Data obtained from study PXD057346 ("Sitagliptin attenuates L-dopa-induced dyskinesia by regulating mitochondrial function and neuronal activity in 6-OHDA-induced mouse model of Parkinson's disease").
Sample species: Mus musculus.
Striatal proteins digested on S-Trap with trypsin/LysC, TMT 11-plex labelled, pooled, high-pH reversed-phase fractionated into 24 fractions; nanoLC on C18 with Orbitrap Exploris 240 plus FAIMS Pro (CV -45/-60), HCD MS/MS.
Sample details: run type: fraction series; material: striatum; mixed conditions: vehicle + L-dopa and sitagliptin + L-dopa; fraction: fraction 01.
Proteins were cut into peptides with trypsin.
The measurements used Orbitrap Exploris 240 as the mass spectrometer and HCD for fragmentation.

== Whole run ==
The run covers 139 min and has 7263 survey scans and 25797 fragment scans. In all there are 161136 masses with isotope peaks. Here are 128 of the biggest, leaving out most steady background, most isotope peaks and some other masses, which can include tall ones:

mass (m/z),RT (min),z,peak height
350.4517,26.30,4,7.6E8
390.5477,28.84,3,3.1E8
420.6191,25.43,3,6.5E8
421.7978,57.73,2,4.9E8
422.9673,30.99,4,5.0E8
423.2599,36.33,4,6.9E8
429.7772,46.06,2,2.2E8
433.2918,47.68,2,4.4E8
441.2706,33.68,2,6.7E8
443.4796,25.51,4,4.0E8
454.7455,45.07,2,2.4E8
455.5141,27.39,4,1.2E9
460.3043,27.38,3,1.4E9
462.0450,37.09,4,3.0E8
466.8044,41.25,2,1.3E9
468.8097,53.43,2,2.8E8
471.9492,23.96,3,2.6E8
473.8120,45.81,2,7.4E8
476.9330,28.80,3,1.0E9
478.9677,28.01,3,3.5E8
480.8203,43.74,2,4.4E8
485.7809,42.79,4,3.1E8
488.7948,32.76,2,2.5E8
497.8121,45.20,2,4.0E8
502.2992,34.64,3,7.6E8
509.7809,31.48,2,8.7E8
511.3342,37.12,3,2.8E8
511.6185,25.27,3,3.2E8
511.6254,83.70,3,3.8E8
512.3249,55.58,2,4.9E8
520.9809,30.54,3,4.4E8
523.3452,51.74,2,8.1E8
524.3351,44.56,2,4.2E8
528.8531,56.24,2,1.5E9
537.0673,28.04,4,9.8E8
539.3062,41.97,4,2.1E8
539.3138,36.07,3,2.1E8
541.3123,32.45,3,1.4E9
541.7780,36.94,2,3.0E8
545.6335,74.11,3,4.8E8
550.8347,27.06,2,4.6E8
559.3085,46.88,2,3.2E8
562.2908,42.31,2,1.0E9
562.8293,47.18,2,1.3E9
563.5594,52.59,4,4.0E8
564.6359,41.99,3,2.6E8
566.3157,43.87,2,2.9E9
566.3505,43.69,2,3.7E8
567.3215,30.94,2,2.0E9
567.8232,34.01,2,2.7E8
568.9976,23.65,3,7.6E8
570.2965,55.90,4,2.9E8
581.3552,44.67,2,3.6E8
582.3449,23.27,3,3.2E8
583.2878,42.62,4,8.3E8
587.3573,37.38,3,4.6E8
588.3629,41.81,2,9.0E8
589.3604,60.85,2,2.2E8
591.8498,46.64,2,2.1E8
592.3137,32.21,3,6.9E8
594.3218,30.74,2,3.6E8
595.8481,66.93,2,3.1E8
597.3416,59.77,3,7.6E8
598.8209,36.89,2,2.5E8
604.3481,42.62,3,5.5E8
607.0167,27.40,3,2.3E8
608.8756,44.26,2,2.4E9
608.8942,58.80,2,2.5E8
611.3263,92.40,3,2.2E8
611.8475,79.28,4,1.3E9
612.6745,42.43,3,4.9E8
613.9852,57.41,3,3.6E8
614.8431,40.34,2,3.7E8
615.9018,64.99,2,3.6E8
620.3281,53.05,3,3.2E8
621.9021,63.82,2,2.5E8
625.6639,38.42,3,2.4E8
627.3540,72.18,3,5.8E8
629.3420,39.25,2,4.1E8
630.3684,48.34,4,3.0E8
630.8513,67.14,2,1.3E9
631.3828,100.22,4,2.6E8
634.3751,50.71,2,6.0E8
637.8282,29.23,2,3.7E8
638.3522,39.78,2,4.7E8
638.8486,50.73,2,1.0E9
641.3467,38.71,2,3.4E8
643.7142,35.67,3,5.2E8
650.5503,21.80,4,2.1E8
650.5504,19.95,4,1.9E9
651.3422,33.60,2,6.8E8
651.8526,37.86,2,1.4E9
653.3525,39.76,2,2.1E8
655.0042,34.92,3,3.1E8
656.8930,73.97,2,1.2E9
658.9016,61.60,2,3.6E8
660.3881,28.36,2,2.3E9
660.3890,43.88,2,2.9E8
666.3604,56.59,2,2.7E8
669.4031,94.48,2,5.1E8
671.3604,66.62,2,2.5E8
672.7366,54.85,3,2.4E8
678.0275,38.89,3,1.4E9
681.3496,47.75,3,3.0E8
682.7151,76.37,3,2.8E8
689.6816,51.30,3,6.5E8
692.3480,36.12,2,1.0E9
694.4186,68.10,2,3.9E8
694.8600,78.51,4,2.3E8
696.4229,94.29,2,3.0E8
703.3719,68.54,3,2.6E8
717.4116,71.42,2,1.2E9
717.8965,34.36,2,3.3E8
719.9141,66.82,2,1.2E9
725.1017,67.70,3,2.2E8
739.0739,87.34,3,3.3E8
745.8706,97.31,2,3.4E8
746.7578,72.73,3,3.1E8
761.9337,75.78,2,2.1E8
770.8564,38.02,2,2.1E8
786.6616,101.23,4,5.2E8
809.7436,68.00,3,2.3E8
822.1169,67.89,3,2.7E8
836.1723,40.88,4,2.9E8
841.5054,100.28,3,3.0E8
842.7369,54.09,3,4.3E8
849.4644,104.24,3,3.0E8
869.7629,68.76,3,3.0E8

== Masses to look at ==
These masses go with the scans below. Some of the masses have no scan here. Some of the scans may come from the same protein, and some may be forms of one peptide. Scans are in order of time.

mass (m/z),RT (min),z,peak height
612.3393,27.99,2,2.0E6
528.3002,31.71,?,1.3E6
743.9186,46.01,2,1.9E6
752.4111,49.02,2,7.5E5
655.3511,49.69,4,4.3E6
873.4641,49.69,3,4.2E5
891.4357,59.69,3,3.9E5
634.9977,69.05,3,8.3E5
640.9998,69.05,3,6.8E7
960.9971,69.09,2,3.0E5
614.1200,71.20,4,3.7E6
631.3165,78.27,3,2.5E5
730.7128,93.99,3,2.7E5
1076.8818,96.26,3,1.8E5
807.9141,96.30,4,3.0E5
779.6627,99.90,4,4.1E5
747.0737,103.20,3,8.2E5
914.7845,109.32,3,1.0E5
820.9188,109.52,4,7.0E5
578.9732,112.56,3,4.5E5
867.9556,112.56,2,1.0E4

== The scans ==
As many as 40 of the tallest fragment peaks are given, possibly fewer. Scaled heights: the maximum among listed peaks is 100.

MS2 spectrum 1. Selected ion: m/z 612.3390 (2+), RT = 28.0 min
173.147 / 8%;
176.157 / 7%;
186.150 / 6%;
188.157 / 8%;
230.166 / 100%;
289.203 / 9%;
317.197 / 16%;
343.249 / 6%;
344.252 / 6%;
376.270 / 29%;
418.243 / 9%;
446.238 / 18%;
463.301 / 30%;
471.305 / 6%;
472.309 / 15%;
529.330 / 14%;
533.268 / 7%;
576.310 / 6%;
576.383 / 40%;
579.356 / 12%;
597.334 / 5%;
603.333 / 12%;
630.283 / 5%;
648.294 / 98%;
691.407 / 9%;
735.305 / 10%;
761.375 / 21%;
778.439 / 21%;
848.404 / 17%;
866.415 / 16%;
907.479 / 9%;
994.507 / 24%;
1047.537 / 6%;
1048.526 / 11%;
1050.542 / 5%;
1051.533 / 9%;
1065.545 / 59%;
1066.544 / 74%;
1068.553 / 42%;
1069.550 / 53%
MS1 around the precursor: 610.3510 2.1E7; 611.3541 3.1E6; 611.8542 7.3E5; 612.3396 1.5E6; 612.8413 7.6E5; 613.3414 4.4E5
Identified fragments: 230.166 is whole tag, 648.294 is b4, 576.383 is y3, 463.301 is y2, 376.270 is y1, 761.375 is b5, 778.439 is y5, 446.238 is b2, 848.404 is b6, 317.197 is b1, 603.333 is prec-H2O^2, 691.407 is y4, 418.243 is a2, 907.479 is y6, 289.203 is a1, 533.268 is b3, 630.283 is b4-H2O
Assignment: (tmt)-SESDISK(tmt) [99%]
Protein: Cortactin-binding protein 2 (Cttnbp2, B9EJA2)

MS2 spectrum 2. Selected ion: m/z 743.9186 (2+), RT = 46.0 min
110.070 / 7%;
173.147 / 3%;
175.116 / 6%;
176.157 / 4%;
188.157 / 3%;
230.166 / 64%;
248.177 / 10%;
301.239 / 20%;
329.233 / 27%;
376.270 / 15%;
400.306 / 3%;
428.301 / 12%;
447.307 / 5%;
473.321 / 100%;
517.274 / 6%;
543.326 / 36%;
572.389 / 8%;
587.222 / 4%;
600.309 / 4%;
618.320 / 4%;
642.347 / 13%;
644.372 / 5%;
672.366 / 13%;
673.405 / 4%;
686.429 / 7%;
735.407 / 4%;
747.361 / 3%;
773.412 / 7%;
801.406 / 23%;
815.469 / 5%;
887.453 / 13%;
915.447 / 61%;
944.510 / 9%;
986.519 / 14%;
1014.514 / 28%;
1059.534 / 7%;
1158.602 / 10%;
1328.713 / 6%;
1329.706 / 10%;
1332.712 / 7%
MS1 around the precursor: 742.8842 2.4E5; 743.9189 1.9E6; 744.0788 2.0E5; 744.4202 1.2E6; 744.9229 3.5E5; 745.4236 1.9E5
Identified fragments: 473.321 is y2, 230.166 is whole tag, 915.447 is b6, 543.326 is b3, 1014.514 is b7, 329.233 is b1, 801.406 is b5, 301.239 is a1, 376.270 is y1, 986.519 is a7, 672.366 is b4, 887.453 is a6, 428.301 is b2, 1158.602 is y8, 944.510 is y6, 572.389 is y3, 1059.534 is y7, 773.412 is a5, 686.429 is y4, 644.372 is a4, 815.469 is y5, 735.407 is prec-NH3^2, 400.306 is a2
Assignment: (tmt)-VVN(deam)EENVPK(tmt) [99%]
Protein: Cortactin-binding protein 2 (Cttnbp2, B9EJA2)

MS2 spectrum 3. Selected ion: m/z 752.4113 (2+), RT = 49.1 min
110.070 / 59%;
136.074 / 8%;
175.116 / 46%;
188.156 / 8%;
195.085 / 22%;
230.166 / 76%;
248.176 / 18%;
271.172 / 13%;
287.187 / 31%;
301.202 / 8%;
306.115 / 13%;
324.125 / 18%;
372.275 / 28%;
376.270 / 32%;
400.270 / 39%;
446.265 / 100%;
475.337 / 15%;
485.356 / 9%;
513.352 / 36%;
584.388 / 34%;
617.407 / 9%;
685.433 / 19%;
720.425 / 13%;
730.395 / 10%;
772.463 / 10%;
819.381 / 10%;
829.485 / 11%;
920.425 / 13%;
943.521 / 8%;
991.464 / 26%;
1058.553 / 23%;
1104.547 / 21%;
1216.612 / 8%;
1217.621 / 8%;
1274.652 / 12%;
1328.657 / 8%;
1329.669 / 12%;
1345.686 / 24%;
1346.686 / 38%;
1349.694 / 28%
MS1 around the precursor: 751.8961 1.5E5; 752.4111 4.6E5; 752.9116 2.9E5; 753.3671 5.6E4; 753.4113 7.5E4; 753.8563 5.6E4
Identified fragments: 446.265 is y4, 230.166 is whole tag, 175.116 is y1, 400.270 is b2, 513.352 is b3, 584.388 is b4, 287.187 is b1, 372.275 is a2, 991.464 is y10, 1058.553 is b9, 1104.547 is y11, 685.433 is b5, 271.172 is y2-NH3, 920.425 is y9, 829.485 is b7, 819.381 is y8, 772.463 is b6, 485.356 is a3, 943.521 is b8, 1217.621 is y12, 1216.612 is b11
Assignment: (tmt)-GLLATSGNDGTIR [99%]
Protein: HECT-type E3 ubiquitin transferase (Herc1, E9PZP8)

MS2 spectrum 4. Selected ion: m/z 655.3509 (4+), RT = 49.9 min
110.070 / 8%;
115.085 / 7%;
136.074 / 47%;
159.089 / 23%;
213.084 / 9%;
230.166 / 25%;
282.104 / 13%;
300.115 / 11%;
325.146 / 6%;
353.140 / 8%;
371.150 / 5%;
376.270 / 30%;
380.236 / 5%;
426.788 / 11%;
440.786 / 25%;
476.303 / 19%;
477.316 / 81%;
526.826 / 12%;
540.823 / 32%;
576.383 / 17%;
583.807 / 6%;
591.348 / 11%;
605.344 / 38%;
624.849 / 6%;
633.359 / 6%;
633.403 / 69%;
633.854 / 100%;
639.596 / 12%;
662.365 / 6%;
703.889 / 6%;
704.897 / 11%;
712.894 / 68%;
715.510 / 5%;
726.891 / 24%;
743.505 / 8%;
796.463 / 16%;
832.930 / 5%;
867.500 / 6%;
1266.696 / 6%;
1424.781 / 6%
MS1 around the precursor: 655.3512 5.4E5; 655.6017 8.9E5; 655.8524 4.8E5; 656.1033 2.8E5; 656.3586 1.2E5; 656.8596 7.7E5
Identified fragments: 633.854 is b8^2, 477.316 is y2, 633.403 is y4, 136.074 is Imm-Y, 605.344 is b7^2, 540.823 is b6^2, 376.270 is y1, 440.786 is b4^2, 230.166 is whole tag, 726.891 is b9^2, 159.089 is Imm-W, 476.303 is b5^2, 576.383 is y3, 796.463 is y5, 282.104 is int(PN(deam)S-H2O), 300.115 is int(PN(deam)S), 213.084 is int(PN(deam)), 110.070 is Imm-H, 743.505 is b3, 1266.696 is b8, 867.500 is y6, 624.849 is b8-H2O^2, 583.807 is y9^2, 715.510 is a3, 832.930 is b11^2, 371.150 is int(PN(deam)SA)
Assignment: (tmt)-K(tmt)GVHAEEGWPN(deam)SAYGVTK(tmt) [95%]
Protein: Carbonyl reductase [NADPH] 1 (Cbr1, P48758)

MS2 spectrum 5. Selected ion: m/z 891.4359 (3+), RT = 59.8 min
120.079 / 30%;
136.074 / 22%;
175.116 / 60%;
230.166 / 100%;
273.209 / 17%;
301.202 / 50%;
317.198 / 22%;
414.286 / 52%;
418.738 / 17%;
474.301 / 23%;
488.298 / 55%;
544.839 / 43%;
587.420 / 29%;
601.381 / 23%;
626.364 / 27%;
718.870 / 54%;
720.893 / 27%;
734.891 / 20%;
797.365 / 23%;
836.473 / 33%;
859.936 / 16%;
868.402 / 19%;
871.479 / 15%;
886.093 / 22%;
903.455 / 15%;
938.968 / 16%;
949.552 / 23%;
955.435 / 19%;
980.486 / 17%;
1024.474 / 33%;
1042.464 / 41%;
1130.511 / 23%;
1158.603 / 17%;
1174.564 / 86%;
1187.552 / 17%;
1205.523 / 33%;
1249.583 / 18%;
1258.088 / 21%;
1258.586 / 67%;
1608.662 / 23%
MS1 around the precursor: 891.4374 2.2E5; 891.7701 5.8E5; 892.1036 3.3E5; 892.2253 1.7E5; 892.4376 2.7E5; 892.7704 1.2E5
Identified fragments: 230.166 is whole tag, 175.116 is y1, 414.286 is b2, 301.202 is b1, 1042.464 is y10, 1205.523 is y11, 836.473 is b6-NH3, 120.079 is Imm-F, 626.364 is b4, 949.552 is b7-NH3, 797.365 is y7, 136.074 is Imm-Y, 955.435 is y9, 868.402 is y8, 1249.583 is b21^2, 980.486 is b16-NH3^2, 418.738 is b6-NH3^2, 273.209 is a1
Assignment: (tmt)-ALPDRALVNC(cam)QYSSATFSTGER [90%]
Protein: Exosome complex component RRP41 (Exosc4, Q921I9)

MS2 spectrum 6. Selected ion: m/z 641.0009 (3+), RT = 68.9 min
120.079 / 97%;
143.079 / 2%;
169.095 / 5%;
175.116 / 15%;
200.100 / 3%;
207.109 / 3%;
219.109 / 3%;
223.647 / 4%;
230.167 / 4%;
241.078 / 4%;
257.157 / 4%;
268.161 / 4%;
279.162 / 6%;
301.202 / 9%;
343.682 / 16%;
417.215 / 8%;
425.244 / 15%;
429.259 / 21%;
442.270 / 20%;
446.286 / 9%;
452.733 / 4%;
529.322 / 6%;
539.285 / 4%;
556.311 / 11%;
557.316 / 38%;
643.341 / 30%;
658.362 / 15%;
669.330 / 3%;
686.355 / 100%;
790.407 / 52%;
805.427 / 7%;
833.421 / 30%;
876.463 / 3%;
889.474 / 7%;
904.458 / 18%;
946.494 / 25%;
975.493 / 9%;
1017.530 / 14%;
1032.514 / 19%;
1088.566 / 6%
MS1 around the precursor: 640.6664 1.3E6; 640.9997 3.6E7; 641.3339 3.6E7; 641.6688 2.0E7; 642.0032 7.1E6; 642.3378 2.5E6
Identified fragments: 686.355 is b4, 120.079 is Imm-F, 790.407 is y7, 557.316 is b3, 643.341 is y6, 833.421 is b5, 946.494 is y9, 429.259 is b2, 442.270 is y4, 1032.514 is b8, 904.458 is b6, 658.362 is a4, 425.244 is y4-NH3, 175.116 is y1, 1017.530 is y10, 556.311 is y5, 975.493 is b7, 301.202 is b1, 805.427 is a5, 889.474 is y8, 1088.566 is y11, 529.322 is a3, 169.095 is int(PA), 268.161 is int(PAV), 539.285 is y5-NH3, 230.167 is whole tag, 257.157 is y2-NH3, 876.463 is a6, 200.100 is int(AAG), 669.330 is b4-NH3, 219.109 is int(FA), 143.079 is int(AA)
Assignment: (tmt)-AQQEFAAGVFSNPAVR [99%]
Protein: Secretory carrier-associated membrane protein (Scamp3, Q3UXS0)

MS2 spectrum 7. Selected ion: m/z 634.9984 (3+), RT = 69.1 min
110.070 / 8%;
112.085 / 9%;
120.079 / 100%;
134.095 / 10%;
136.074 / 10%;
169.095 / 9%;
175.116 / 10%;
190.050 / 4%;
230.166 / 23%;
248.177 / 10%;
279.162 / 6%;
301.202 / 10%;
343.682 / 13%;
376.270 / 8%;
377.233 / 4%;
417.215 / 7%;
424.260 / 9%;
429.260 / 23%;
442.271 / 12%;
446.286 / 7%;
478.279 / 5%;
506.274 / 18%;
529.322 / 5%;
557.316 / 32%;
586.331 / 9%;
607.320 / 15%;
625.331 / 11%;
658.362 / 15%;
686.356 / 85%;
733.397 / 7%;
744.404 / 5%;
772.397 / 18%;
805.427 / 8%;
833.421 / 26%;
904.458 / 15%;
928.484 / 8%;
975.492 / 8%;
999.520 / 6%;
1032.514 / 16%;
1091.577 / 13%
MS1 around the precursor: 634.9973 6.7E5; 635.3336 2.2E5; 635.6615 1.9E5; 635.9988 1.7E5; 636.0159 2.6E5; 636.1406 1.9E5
Relative to scan 6, this peptide measures about 18.01 Da lighter. Recurring here: that scan's b3, b4, b5, b6, b7, b8, y1 and y4. Moved by the same mass: that scan's y6 to 625.331, y7 to 772.397, y9 to 928.484, y10 to 999.520.
Identified fragments: 120.079 is Imm-F, 686.356 is b4, 557.316 is b3, 833.421 is b5, 429.260 is b2, 230.166 is whole tag, 772.397 is y7, 1032.514 is b8, 904.458 is b6, 658.362 is a4, 607.320 is y6-H2O, 442.271 is y4, 625.331 is y6, 175.116 is y1, 301.202 is b1, 424.260 is y4-H2O, 112.085 is Imm-R-NH3, 169.095 is int(PA), 928.484 is y9, 975.492 is b7, 805.427 is a5, 999.520 is y10, 529.322 is a3
Assignment: (tmt)-AQQEFAAGVFS(-h2o)NPAVR [85%]
Protein: Secretory carrier-associated membrane protein (Scamp3, Q3UXS0)

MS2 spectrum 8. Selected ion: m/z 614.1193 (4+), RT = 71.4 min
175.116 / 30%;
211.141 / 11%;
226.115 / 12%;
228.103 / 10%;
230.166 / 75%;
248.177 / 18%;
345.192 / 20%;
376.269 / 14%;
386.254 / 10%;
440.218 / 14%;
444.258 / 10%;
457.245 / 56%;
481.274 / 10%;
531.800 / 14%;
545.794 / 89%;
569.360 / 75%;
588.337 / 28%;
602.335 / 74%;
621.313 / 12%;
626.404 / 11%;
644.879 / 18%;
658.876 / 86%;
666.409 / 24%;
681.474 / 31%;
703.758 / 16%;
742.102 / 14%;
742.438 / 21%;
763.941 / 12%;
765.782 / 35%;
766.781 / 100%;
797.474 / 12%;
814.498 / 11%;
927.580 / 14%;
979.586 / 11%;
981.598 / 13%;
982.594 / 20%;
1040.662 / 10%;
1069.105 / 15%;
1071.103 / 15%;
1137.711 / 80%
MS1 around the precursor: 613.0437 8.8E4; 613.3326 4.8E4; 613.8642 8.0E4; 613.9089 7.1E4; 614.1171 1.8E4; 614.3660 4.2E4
Identified fragments: 545.794 is b5^2, 658.876 is b7^2, 1137.711 is y8, 569.360 is y8^2, 230.166 is whole tag, 602.335 is b6^2, 457.245 is y4, 681.474 is int(PLIK(tmt)), 175.116 is y1, 666.409 is b11^3, 345.192 is b1, 703.758 is y14^3, 927.580 is y6, 440.218 is y4-NH3, 226.115 is int(PQ), 763.941 is b9^2, 797.474 is y5-NH3, 211.141 is int(LP), 814.498 is y5, 1040.662 is y7, 444.258 is b2, 481.274 is b4^2
Assignment: (tmt)-DVC(cam)K(tmt)ELLPLIK(tmt)PQGR [99%]
Protein: Carbonyl reductase [NADPH] 1 (Cbr1, P48758)

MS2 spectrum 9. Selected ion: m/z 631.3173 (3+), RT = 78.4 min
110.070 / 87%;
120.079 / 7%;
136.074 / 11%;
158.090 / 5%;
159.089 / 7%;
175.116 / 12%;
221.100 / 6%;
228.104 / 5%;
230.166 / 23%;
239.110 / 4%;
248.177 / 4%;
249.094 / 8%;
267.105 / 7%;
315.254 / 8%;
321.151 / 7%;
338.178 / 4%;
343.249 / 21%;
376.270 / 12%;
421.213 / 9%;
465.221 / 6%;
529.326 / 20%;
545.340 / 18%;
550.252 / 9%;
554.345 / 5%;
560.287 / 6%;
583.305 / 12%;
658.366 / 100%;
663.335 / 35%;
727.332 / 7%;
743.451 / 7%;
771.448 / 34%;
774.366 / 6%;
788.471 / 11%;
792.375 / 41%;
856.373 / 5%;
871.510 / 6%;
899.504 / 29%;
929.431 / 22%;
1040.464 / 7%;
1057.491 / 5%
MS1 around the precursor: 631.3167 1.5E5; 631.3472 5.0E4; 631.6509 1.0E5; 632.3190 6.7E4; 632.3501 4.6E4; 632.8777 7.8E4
Identified fragments: 658.366 is b3, 110.070 is Imm-H, 792.375 is y6-CH4SO, 663.335 is y5-CH4SO, 771.448 is b4, 899.504 is b5, 230.166 is whole tag, 929.431 is y7-CH4SO, 343.249 is b1, 529.326 is b2, 583.305 is b7^2, 175.116 is y1, 136.074 is Imm-Y, 550.252 is y4-CH4SO, 421.213 is y3-CH4SO, 315.254 is a1, 249.094 is int(HE-H2O), 267.105 is int(HE), 159.089 is Imm-W, 321.151 is y2-NH3, 743.451 is a4, 727.332 is y5, 871.510 is a5, 158.090 is y1-NH3, 856.373 is y6, 1057.491 is y8-CH4SO, 239.110 is int(HE-CO), 338.178 is y2
Assignment: (tmt)-LWELQHEIEM(ox)YR [99%]
Protein: Fatty-acid amide hydrolase 1 (Faah, O08914)

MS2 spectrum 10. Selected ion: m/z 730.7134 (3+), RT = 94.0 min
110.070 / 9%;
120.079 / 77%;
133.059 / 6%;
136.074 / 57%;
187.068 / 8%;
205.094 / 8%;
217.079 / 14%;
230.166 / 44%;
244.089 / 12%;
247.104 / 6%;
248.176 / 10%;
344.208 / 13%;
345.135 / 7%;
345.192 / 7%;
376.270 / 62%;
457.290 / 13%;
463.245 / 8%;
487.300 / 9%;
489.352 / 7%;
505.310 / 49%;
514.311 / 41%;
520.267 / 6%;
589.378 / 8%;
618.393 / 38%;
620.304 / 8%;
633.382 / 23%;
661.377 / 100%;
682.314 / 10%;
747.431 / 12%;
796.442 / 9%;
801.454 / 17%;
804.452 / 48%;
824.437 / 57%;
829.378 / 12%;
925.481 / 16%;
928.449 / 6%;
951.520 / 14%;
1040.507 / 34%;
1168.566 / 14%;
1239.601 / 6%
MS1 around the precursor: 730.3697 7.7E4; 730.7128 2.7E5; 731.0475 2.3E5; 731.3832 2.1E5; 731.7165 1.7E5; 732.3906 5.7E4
Identified fragments: 661.377 is b4, 120.079 is Imm-F, 376.270 is y1, 824.437 is b5, 136.074 is Imm-Y, 505.310 is y2, 804.452 is y5, 230.166 is whole tag, 514.311 is b3, 618.393 is y3, 1040.507 is b7, 633.382 is a4, 925.481 is b6, 951.520 is y6, 1168.566 is b8, 217.079 is int(TD), 344.208 is b1, 457.290 is b2, 747.431 is y4, 244.089 is int(DQ), 796.442 is a5, 487.300 is y2-H2O, 205.094 is int(GF), 187.068 is int(GE), 345.135 is int(TDQ), 1239.601 is b9
Assignment: (tmt)-NLGFYTDQAFGELEK(tmt) [99%]
Protein: HECT-type E3 ubiquitin transferase (Herc1, E9PZP8)

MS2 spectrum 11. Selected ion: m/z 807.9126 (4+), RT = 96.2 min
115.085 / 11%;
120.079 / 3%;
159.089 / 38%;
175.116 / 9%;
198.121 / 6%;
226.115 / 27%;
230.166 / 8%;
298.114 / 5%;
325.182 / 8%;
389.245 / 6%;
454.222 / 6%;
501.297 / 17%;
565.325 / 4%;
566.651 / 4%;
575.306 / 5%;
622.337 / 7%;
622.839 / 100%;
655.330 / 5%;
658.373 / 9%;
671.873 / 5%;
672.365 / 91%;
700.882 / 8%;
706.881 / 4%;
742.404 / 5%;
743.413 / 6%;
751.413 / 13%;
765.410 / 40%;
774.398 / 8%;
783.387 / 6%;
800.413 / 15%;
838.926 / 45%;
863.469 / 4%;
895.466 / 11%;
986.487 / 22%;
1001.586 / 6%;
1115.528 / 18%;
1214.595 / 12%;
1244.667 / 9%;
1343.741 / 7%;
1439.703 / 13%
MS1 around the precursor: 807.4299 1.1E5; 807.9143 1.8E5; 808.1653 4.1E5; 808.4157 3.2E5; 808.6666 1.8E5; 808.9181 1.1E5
Identified fragments: 622.839 is b7^2, 838.926 is b10^2, 765.410 is b9^2, 159.089 is Imm-W, 226.115 is int(PQ), 986.487 is y8, 1115.528 is y9, 501.297 is b5^2, 800.413 is y7, 1439.703 is y12, 1214.595 is y10, 895.466 is b11^2, 1244.667 is b7, 175.116 is y1, 230.166 is whole tag, 325.182 is int(PQV), 1343.741 is b8, 1001.586 is b5, 783.387 is y7-NH3, 198.121 is int(PQ-CO), 454.222 is int(PQVE), 389.245 is y3, 655.330 is y6-NH3, 575.306 is y5, 565.325 is b6^2
Assignment: (tmt)-EK(tmt)LGDQDVWM(ox)LPQVEWQPGETLR [99%]
Protein: Large ribosomal subunit protein mL46 (Mrpl46, Q9EQI8)

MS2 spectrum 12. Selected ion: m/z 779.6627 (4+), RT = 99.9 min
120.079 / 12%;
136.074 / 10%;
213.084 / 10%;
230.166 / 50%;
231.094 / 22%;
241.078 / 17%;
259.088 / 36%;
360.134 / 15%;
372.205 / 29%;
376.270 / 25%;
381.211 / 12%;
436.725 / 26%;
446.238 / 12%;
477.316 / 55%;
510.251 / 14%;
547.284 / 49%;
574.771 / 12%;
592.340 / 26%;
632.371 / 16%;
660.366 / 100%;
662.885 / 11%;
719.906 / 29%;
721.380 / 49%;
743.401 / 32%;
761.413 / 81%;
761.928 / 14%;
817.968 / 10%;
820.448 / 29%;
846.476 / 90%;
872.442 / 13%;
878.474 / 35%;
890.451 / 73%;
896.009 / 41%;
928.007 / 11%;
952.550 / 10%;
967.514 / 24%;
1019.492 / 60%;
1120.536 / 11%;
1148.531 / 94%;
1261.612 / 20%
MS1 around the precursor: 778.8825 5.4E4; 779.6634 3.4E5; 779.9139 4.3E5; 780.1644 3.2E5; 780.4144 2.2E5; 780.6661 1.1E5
Identified fragments: 660.366 is b4, 1148.531 is b8, 846.476 is y11-CH4SO^2, 761.413 is b5, 890.451 is b6, 1019.492 is b7, 477.316 is y2, 230.166 is whole tag, 721.380 is y4, 547.284 is b3, 896.009 is y12-CH4SO^2, 259.088 is int(EE), 878.474 is y11^2, 743.401 is b5-H2O, 820.448 is y5, 719.906 is y8^2, 592.340 is y3, 376.270 is y1, 967.514 is y6, 231.094 is int(ET), 1261.612 is b9, 241.078 is int(EE-H2O), 632.371 is a4, 360.134 is int(TEE), 872.442 is b6-H2O, 446.238 is b2, 120.079 is Imm-F, 928.007 is y12^2, 1120.536 is a8, 662.885 is y7^2, 213.084 is int(ET-H2O)
Assignment: (tmt)-SETITEEELVGLM(ox)NK(tmt)FVEDTK(tmt) [99%]
Protein: Carbonyl reductase [NADPH] 1 (Cbr1, P48758)

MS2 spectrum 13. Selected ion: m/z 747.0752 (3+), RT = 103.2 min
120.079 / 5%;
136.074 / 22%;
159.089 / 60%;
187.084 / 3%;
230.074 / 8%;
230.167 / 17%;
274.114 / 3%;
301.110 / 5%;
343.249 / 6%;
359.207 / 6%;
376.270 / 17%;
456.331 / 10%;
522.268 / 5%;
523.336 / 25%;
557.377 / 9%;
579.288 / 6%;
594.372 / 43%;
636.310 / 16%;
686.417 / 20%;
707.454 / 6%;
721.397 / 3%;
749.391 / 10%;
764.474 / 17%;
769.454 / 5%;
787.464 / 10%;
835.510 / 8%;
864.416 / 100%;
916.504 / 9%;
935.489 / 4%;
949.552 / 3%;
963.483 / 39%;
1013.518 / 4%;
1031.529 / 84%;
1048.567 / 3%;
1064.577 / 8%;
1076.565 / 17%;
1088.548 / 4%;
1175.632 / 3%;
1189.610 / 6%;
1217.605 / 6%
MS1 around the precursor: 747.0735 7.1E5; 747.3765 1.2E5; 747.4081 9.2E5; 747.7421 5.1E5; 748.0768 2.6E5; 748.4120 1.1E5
Identified fragments: 864.416 is b6, 594.372 is y3, 963.483 is b7, 523.336 is y2, 136.074 is Imm-Y, 376.270 is y1, 764.474 is y5, 230.167 is whole tag, 1076.565 is b8, 636.310 is b4, 749.391 is b5, 1064.577 is y8, 230.074 is int(N(deam)N), 835.510 is y6, 359.207 is b1, 579.288 is b3, 707.454 is y4, 120.079 is Imm-F, 522.268 is b2, 301.110 is int(N(deam)NA), 935.489 is a7, 1175.632 is b9, 949.552 is y7, 1048.567 is a8, 721.397 is a5
Assignment: (tmt)-EYGGLDVLVN(deam)NAGIAFK(tmt) [85%]; alternatively (tmt)-EYGGLDVLVNN(deam)AGIAFK(tmt) [10%]
Protein: Carbonyl reductase [NADPH] 1 (Cbr1, P48758)

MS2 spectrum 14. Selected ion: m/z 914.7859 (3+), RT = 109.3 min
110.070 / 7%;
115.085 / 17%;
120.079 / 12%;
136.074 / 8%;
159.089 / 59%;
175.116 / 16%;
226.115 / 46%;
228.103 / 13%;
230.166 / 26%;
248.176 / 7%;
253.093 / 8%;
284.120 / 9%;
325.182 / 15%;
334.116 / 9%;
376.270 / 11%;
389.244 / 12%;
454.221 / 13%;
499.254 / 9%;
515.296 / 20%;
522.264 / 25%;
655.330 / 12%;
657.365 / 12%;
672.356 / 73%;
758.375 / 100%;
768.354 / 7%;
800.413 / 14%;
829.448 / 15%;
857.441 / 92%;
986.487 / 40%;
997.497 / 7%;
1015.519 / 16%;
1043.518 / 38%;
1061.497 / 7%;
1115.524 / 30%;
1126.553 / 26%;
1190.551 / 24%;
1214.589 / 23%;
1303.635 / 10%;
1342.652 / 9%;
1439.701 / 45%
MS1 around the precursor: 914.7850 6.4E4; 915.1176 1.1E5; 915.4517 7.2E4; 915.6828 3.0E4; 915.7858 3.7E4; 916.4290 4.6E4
Relative to scan 11, this peptide measures about 486.29 Da lighter. The peaks in common include that scan's y1, y3, y7, y8, y9, y10 and y12. Moved by the same mass: that scan's b5 to 515.296 (b3 here), b7 to 758.375 (b5 here), b8 to 857.441 (b6 here).
Identified fragments: 758.375 is b5, 857.441 is b6, 672.356 is y6, 159.089 is Imm-W, 226.115 is int(PQ), 1439.701 is y12, 986.487 is y8, 1043.518 is b7, 1115.524 is y9, 230.166 is whole tag, 1126.553 is b8-CH4SO, 1190.551 is b8, 1214.589 is y10, 515.296 is b3, 175.116 is y1, 1015.519 is a7, 325.182 is int(PQV), 829.448 is a6, 800.413 is y7, 454.221 is int(PQVE), 389.244 is y3, 655.330 is y6-NH3, 1303.635 is b9, 284.120 is int(PGE), 1342.652 is y11, 334.116 is int(WM(ox)), 768.354 is int(PQVEWQ)
Assignment: (tmt)-LGDQDVWM(ox)LPQVEWQPGETLR [99%]
Protein: Large ribosomal subunit protein mL46 (Mrpl46, Q9EQI8)

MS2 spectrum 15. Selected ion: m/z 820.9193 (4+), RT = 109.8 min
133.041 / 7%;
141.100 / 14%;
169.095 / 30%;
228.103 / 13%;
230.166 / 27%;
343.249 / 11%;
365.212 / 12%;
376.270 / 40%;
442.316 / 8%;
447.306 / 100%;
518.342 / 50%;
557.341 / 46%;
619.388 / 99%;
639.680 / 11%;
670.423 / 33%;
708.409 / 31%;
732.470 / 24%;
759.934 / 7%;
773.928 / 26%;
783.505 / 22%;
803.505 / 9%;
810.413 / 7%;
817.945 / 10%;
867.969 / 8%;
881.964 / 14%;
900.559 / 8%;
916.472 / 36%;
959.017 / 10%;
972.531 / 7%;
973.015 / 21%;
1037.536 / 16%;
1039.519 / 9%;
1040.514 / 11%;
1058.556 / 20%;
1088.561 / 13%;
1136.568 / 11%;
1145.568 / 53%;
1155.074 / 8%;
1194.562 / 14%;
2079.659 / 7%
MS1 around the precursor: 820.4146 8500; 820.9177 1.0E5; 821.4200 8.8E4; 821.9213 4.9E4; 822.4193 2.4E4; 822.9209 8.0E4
Identified fragments: 557.341 is b3, 376.270 is y1, 670.423 is b4, 708.409 is b8^2, 230.166 is whole tag, 783.505 is b5, 1058.556 is b7, 343.249 is b1, 442.316 is b2, 133.041 is Imm-C(cam)
Assignment: (tmt)-LVDIIC(cam)DK(tmt)M(ox)NESLEPSSSPGSNGK(tmt) [90%]
Protein: Ras-related protein Rab-3D (Rab3d, P35276)

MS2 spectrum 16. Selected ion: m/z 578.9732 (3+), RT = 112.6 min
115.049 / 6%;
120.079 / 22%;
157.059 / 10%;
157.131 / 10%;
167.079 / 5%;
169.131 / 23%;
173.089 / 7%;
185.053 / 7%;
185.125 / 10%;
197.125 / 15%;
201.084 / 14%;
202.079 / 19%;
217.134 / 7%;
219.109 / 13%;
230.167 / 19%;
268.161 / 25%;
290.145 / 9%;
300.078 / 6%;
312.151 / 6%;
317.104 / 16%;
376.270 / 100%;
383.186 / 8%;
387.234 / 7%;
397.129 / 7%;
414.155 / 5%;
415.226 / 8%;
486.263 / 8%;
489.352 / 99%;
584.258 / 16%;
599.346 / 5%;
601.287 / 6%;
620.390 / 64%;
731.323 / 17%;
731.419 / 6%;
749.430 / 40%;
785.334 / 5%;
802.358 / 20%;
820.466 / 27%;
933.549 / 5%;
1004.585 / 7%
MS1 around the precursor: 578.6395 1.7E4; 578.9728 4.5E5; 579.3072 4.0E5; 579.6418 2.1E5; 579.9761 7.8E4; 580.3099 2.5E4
Identified fragments: 376.270 is y1, 489.352 is y2, 620.390 is y3, 749.430 is y4, 820.466 is y5, 268.161 is int(PVA), 169.131 is int(PV-CO), 120.079 is Imm-F, 802.358 is b8, 202.079 is b2, 230.167 is whole tag, 731.323 is b7, 317.104 is b3, 584.258 is b6, 197.125 is int(PV), 201.084 is int(AE), 219.109 is int(AF), 185.125 is int(AL), 157.131 is int(AL-CO), 290.145 is int(AFA), 415.226 is int(PVAF), 486.263 is int(PVAFA), 383.186 is int(DPVA), 173.089 is int(AE-CO), 397.129 is b4-NH3, 185.053 is b2-NH3, 1004.585 is y7, 312.151 is int(DPV), 731.419 is y4-H2O, 300.078 is b3-NH3, 933.549 is y6, 414.155 is b4, 599.346 is int(PVAFAL), 785.334 is b8-NH3
Assignment: SNDPVAFALAEMLK(tmt) [99%]
Protein: Tropomodulin-1 (Tmod1, P49813)

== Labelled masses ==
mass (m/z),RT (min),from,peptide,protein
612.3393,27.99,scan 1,(tmt)-SESDISK(tmt),Cttnbp2
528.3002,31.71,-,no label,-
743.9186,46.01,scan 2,(tmt)-VVN(deam)EENVPK(tmt),Cttnbp2
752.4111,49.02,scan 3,(tmt)-GLLATSGNDGTIR,Herc1
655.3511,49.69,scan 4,(tmt)-K(tmt)GVHAEEGWPN(deam)SAYGVTK(tmt),Cbr1
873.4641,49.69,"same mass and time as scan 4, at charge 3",(tmt)-K(tmt)GVHAEEGWPN(deam)SAYGVTK(tmt),Cbr1
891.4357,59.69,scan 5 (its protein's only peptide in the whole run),(tmt)-ALPDRALVNC(cam)QYSSATFSTGER,Exosc4 (rests on one peptide)
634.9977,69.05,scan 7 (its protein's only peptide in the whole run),(tmt)-AQQEFAAGVFS(-h2o)NPAVR,Scamp3 (rests on one peptide)
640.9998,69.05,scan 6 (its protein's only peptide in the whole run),(tmt)-AQQEFAAGVFSNPAVR,Scamp3 (rests on one peptide)
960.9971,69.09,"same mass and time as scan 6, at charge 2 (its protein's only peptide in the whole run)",(tmt)-AQQEFAAGVFSNPAVR,Scamp3 (rests on one peptide)
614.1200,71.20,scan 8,(tmt)-DVC(cam)K(tmt)ELLPLIK(tmt)PQGR,Cbr1
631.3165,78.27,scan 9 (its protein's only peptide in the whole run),(tmt)-LWELQHEIEM(ox)YR,Faah (rests on one peptide)
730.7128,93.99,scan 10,(tmt)-NLGFYTDQAFGELEK(tmt),Herc1
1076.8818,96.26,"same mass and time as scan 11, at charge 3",(tmt)-EK(tmt)LGDQDVWM(ox)LPQVEWQPGETLR,Mrpl46
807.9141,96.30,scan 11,(tmt)-EK(tmt)LGDQDVWM(ox)LPQVEWQPGETLR,Mrpl46
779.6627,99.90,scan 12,(tmt)-SETITEEELVGLM(ox)NK(tmt)FVEDTK(tmt),Cbr1
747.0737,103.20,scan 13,(tmt)-EYGGLDVLVN(deam)NAGIAFK(tmt) (site uncertain),Cbr1
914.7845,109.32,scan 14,(tmt)-LGDQDVWM(ox)LPQVEWQPGETLR,Mrpl46
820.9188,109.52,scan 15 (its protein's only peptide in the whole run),(tmt)-LVDIIC(cam)DK(tmt)M(ox)NESLEPSSSPGSNGK(tmt),Rab3d (rests on one peptide)
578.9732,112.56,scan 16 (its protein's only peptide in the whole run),SNDPVAFALAEMLK(tmt),Tmod1 (rests on one peptide)
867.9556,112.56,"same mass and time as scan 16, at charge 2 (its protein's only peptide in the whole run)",SNDPVAFALAEMLK(tmt),Tmod1 (rests on one peptide)

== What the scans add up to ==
- Scans 1 and 2: 2 peptides of Cortactin-binding protein 2 (Cttnbp2, B9EJA2). These scans cover residues 587-595 and 1528-1534 of its 1648 residues.
- Scans 3 and 10: 2 peptides of HECT-type E3 ubiquitin transferase (Herc1, E9PZP8). These scans cover residues 951-965 and 3439-3451 of its 4859 residues.
- Scans 4, 8, 12 and 13: 4 peptides of Carbonyl reductase [NADPH] 1 (Cbr1, P48758). These scans cover residues 80-96, 120-134 and 160-198 of its 277 residues.
- Scans 11 and 14: 2 peptides of Large ribosomal subunit protein mL46 (Mrpl46, Q9EQI8). These scans cover residues 161-183 of its 283 residues.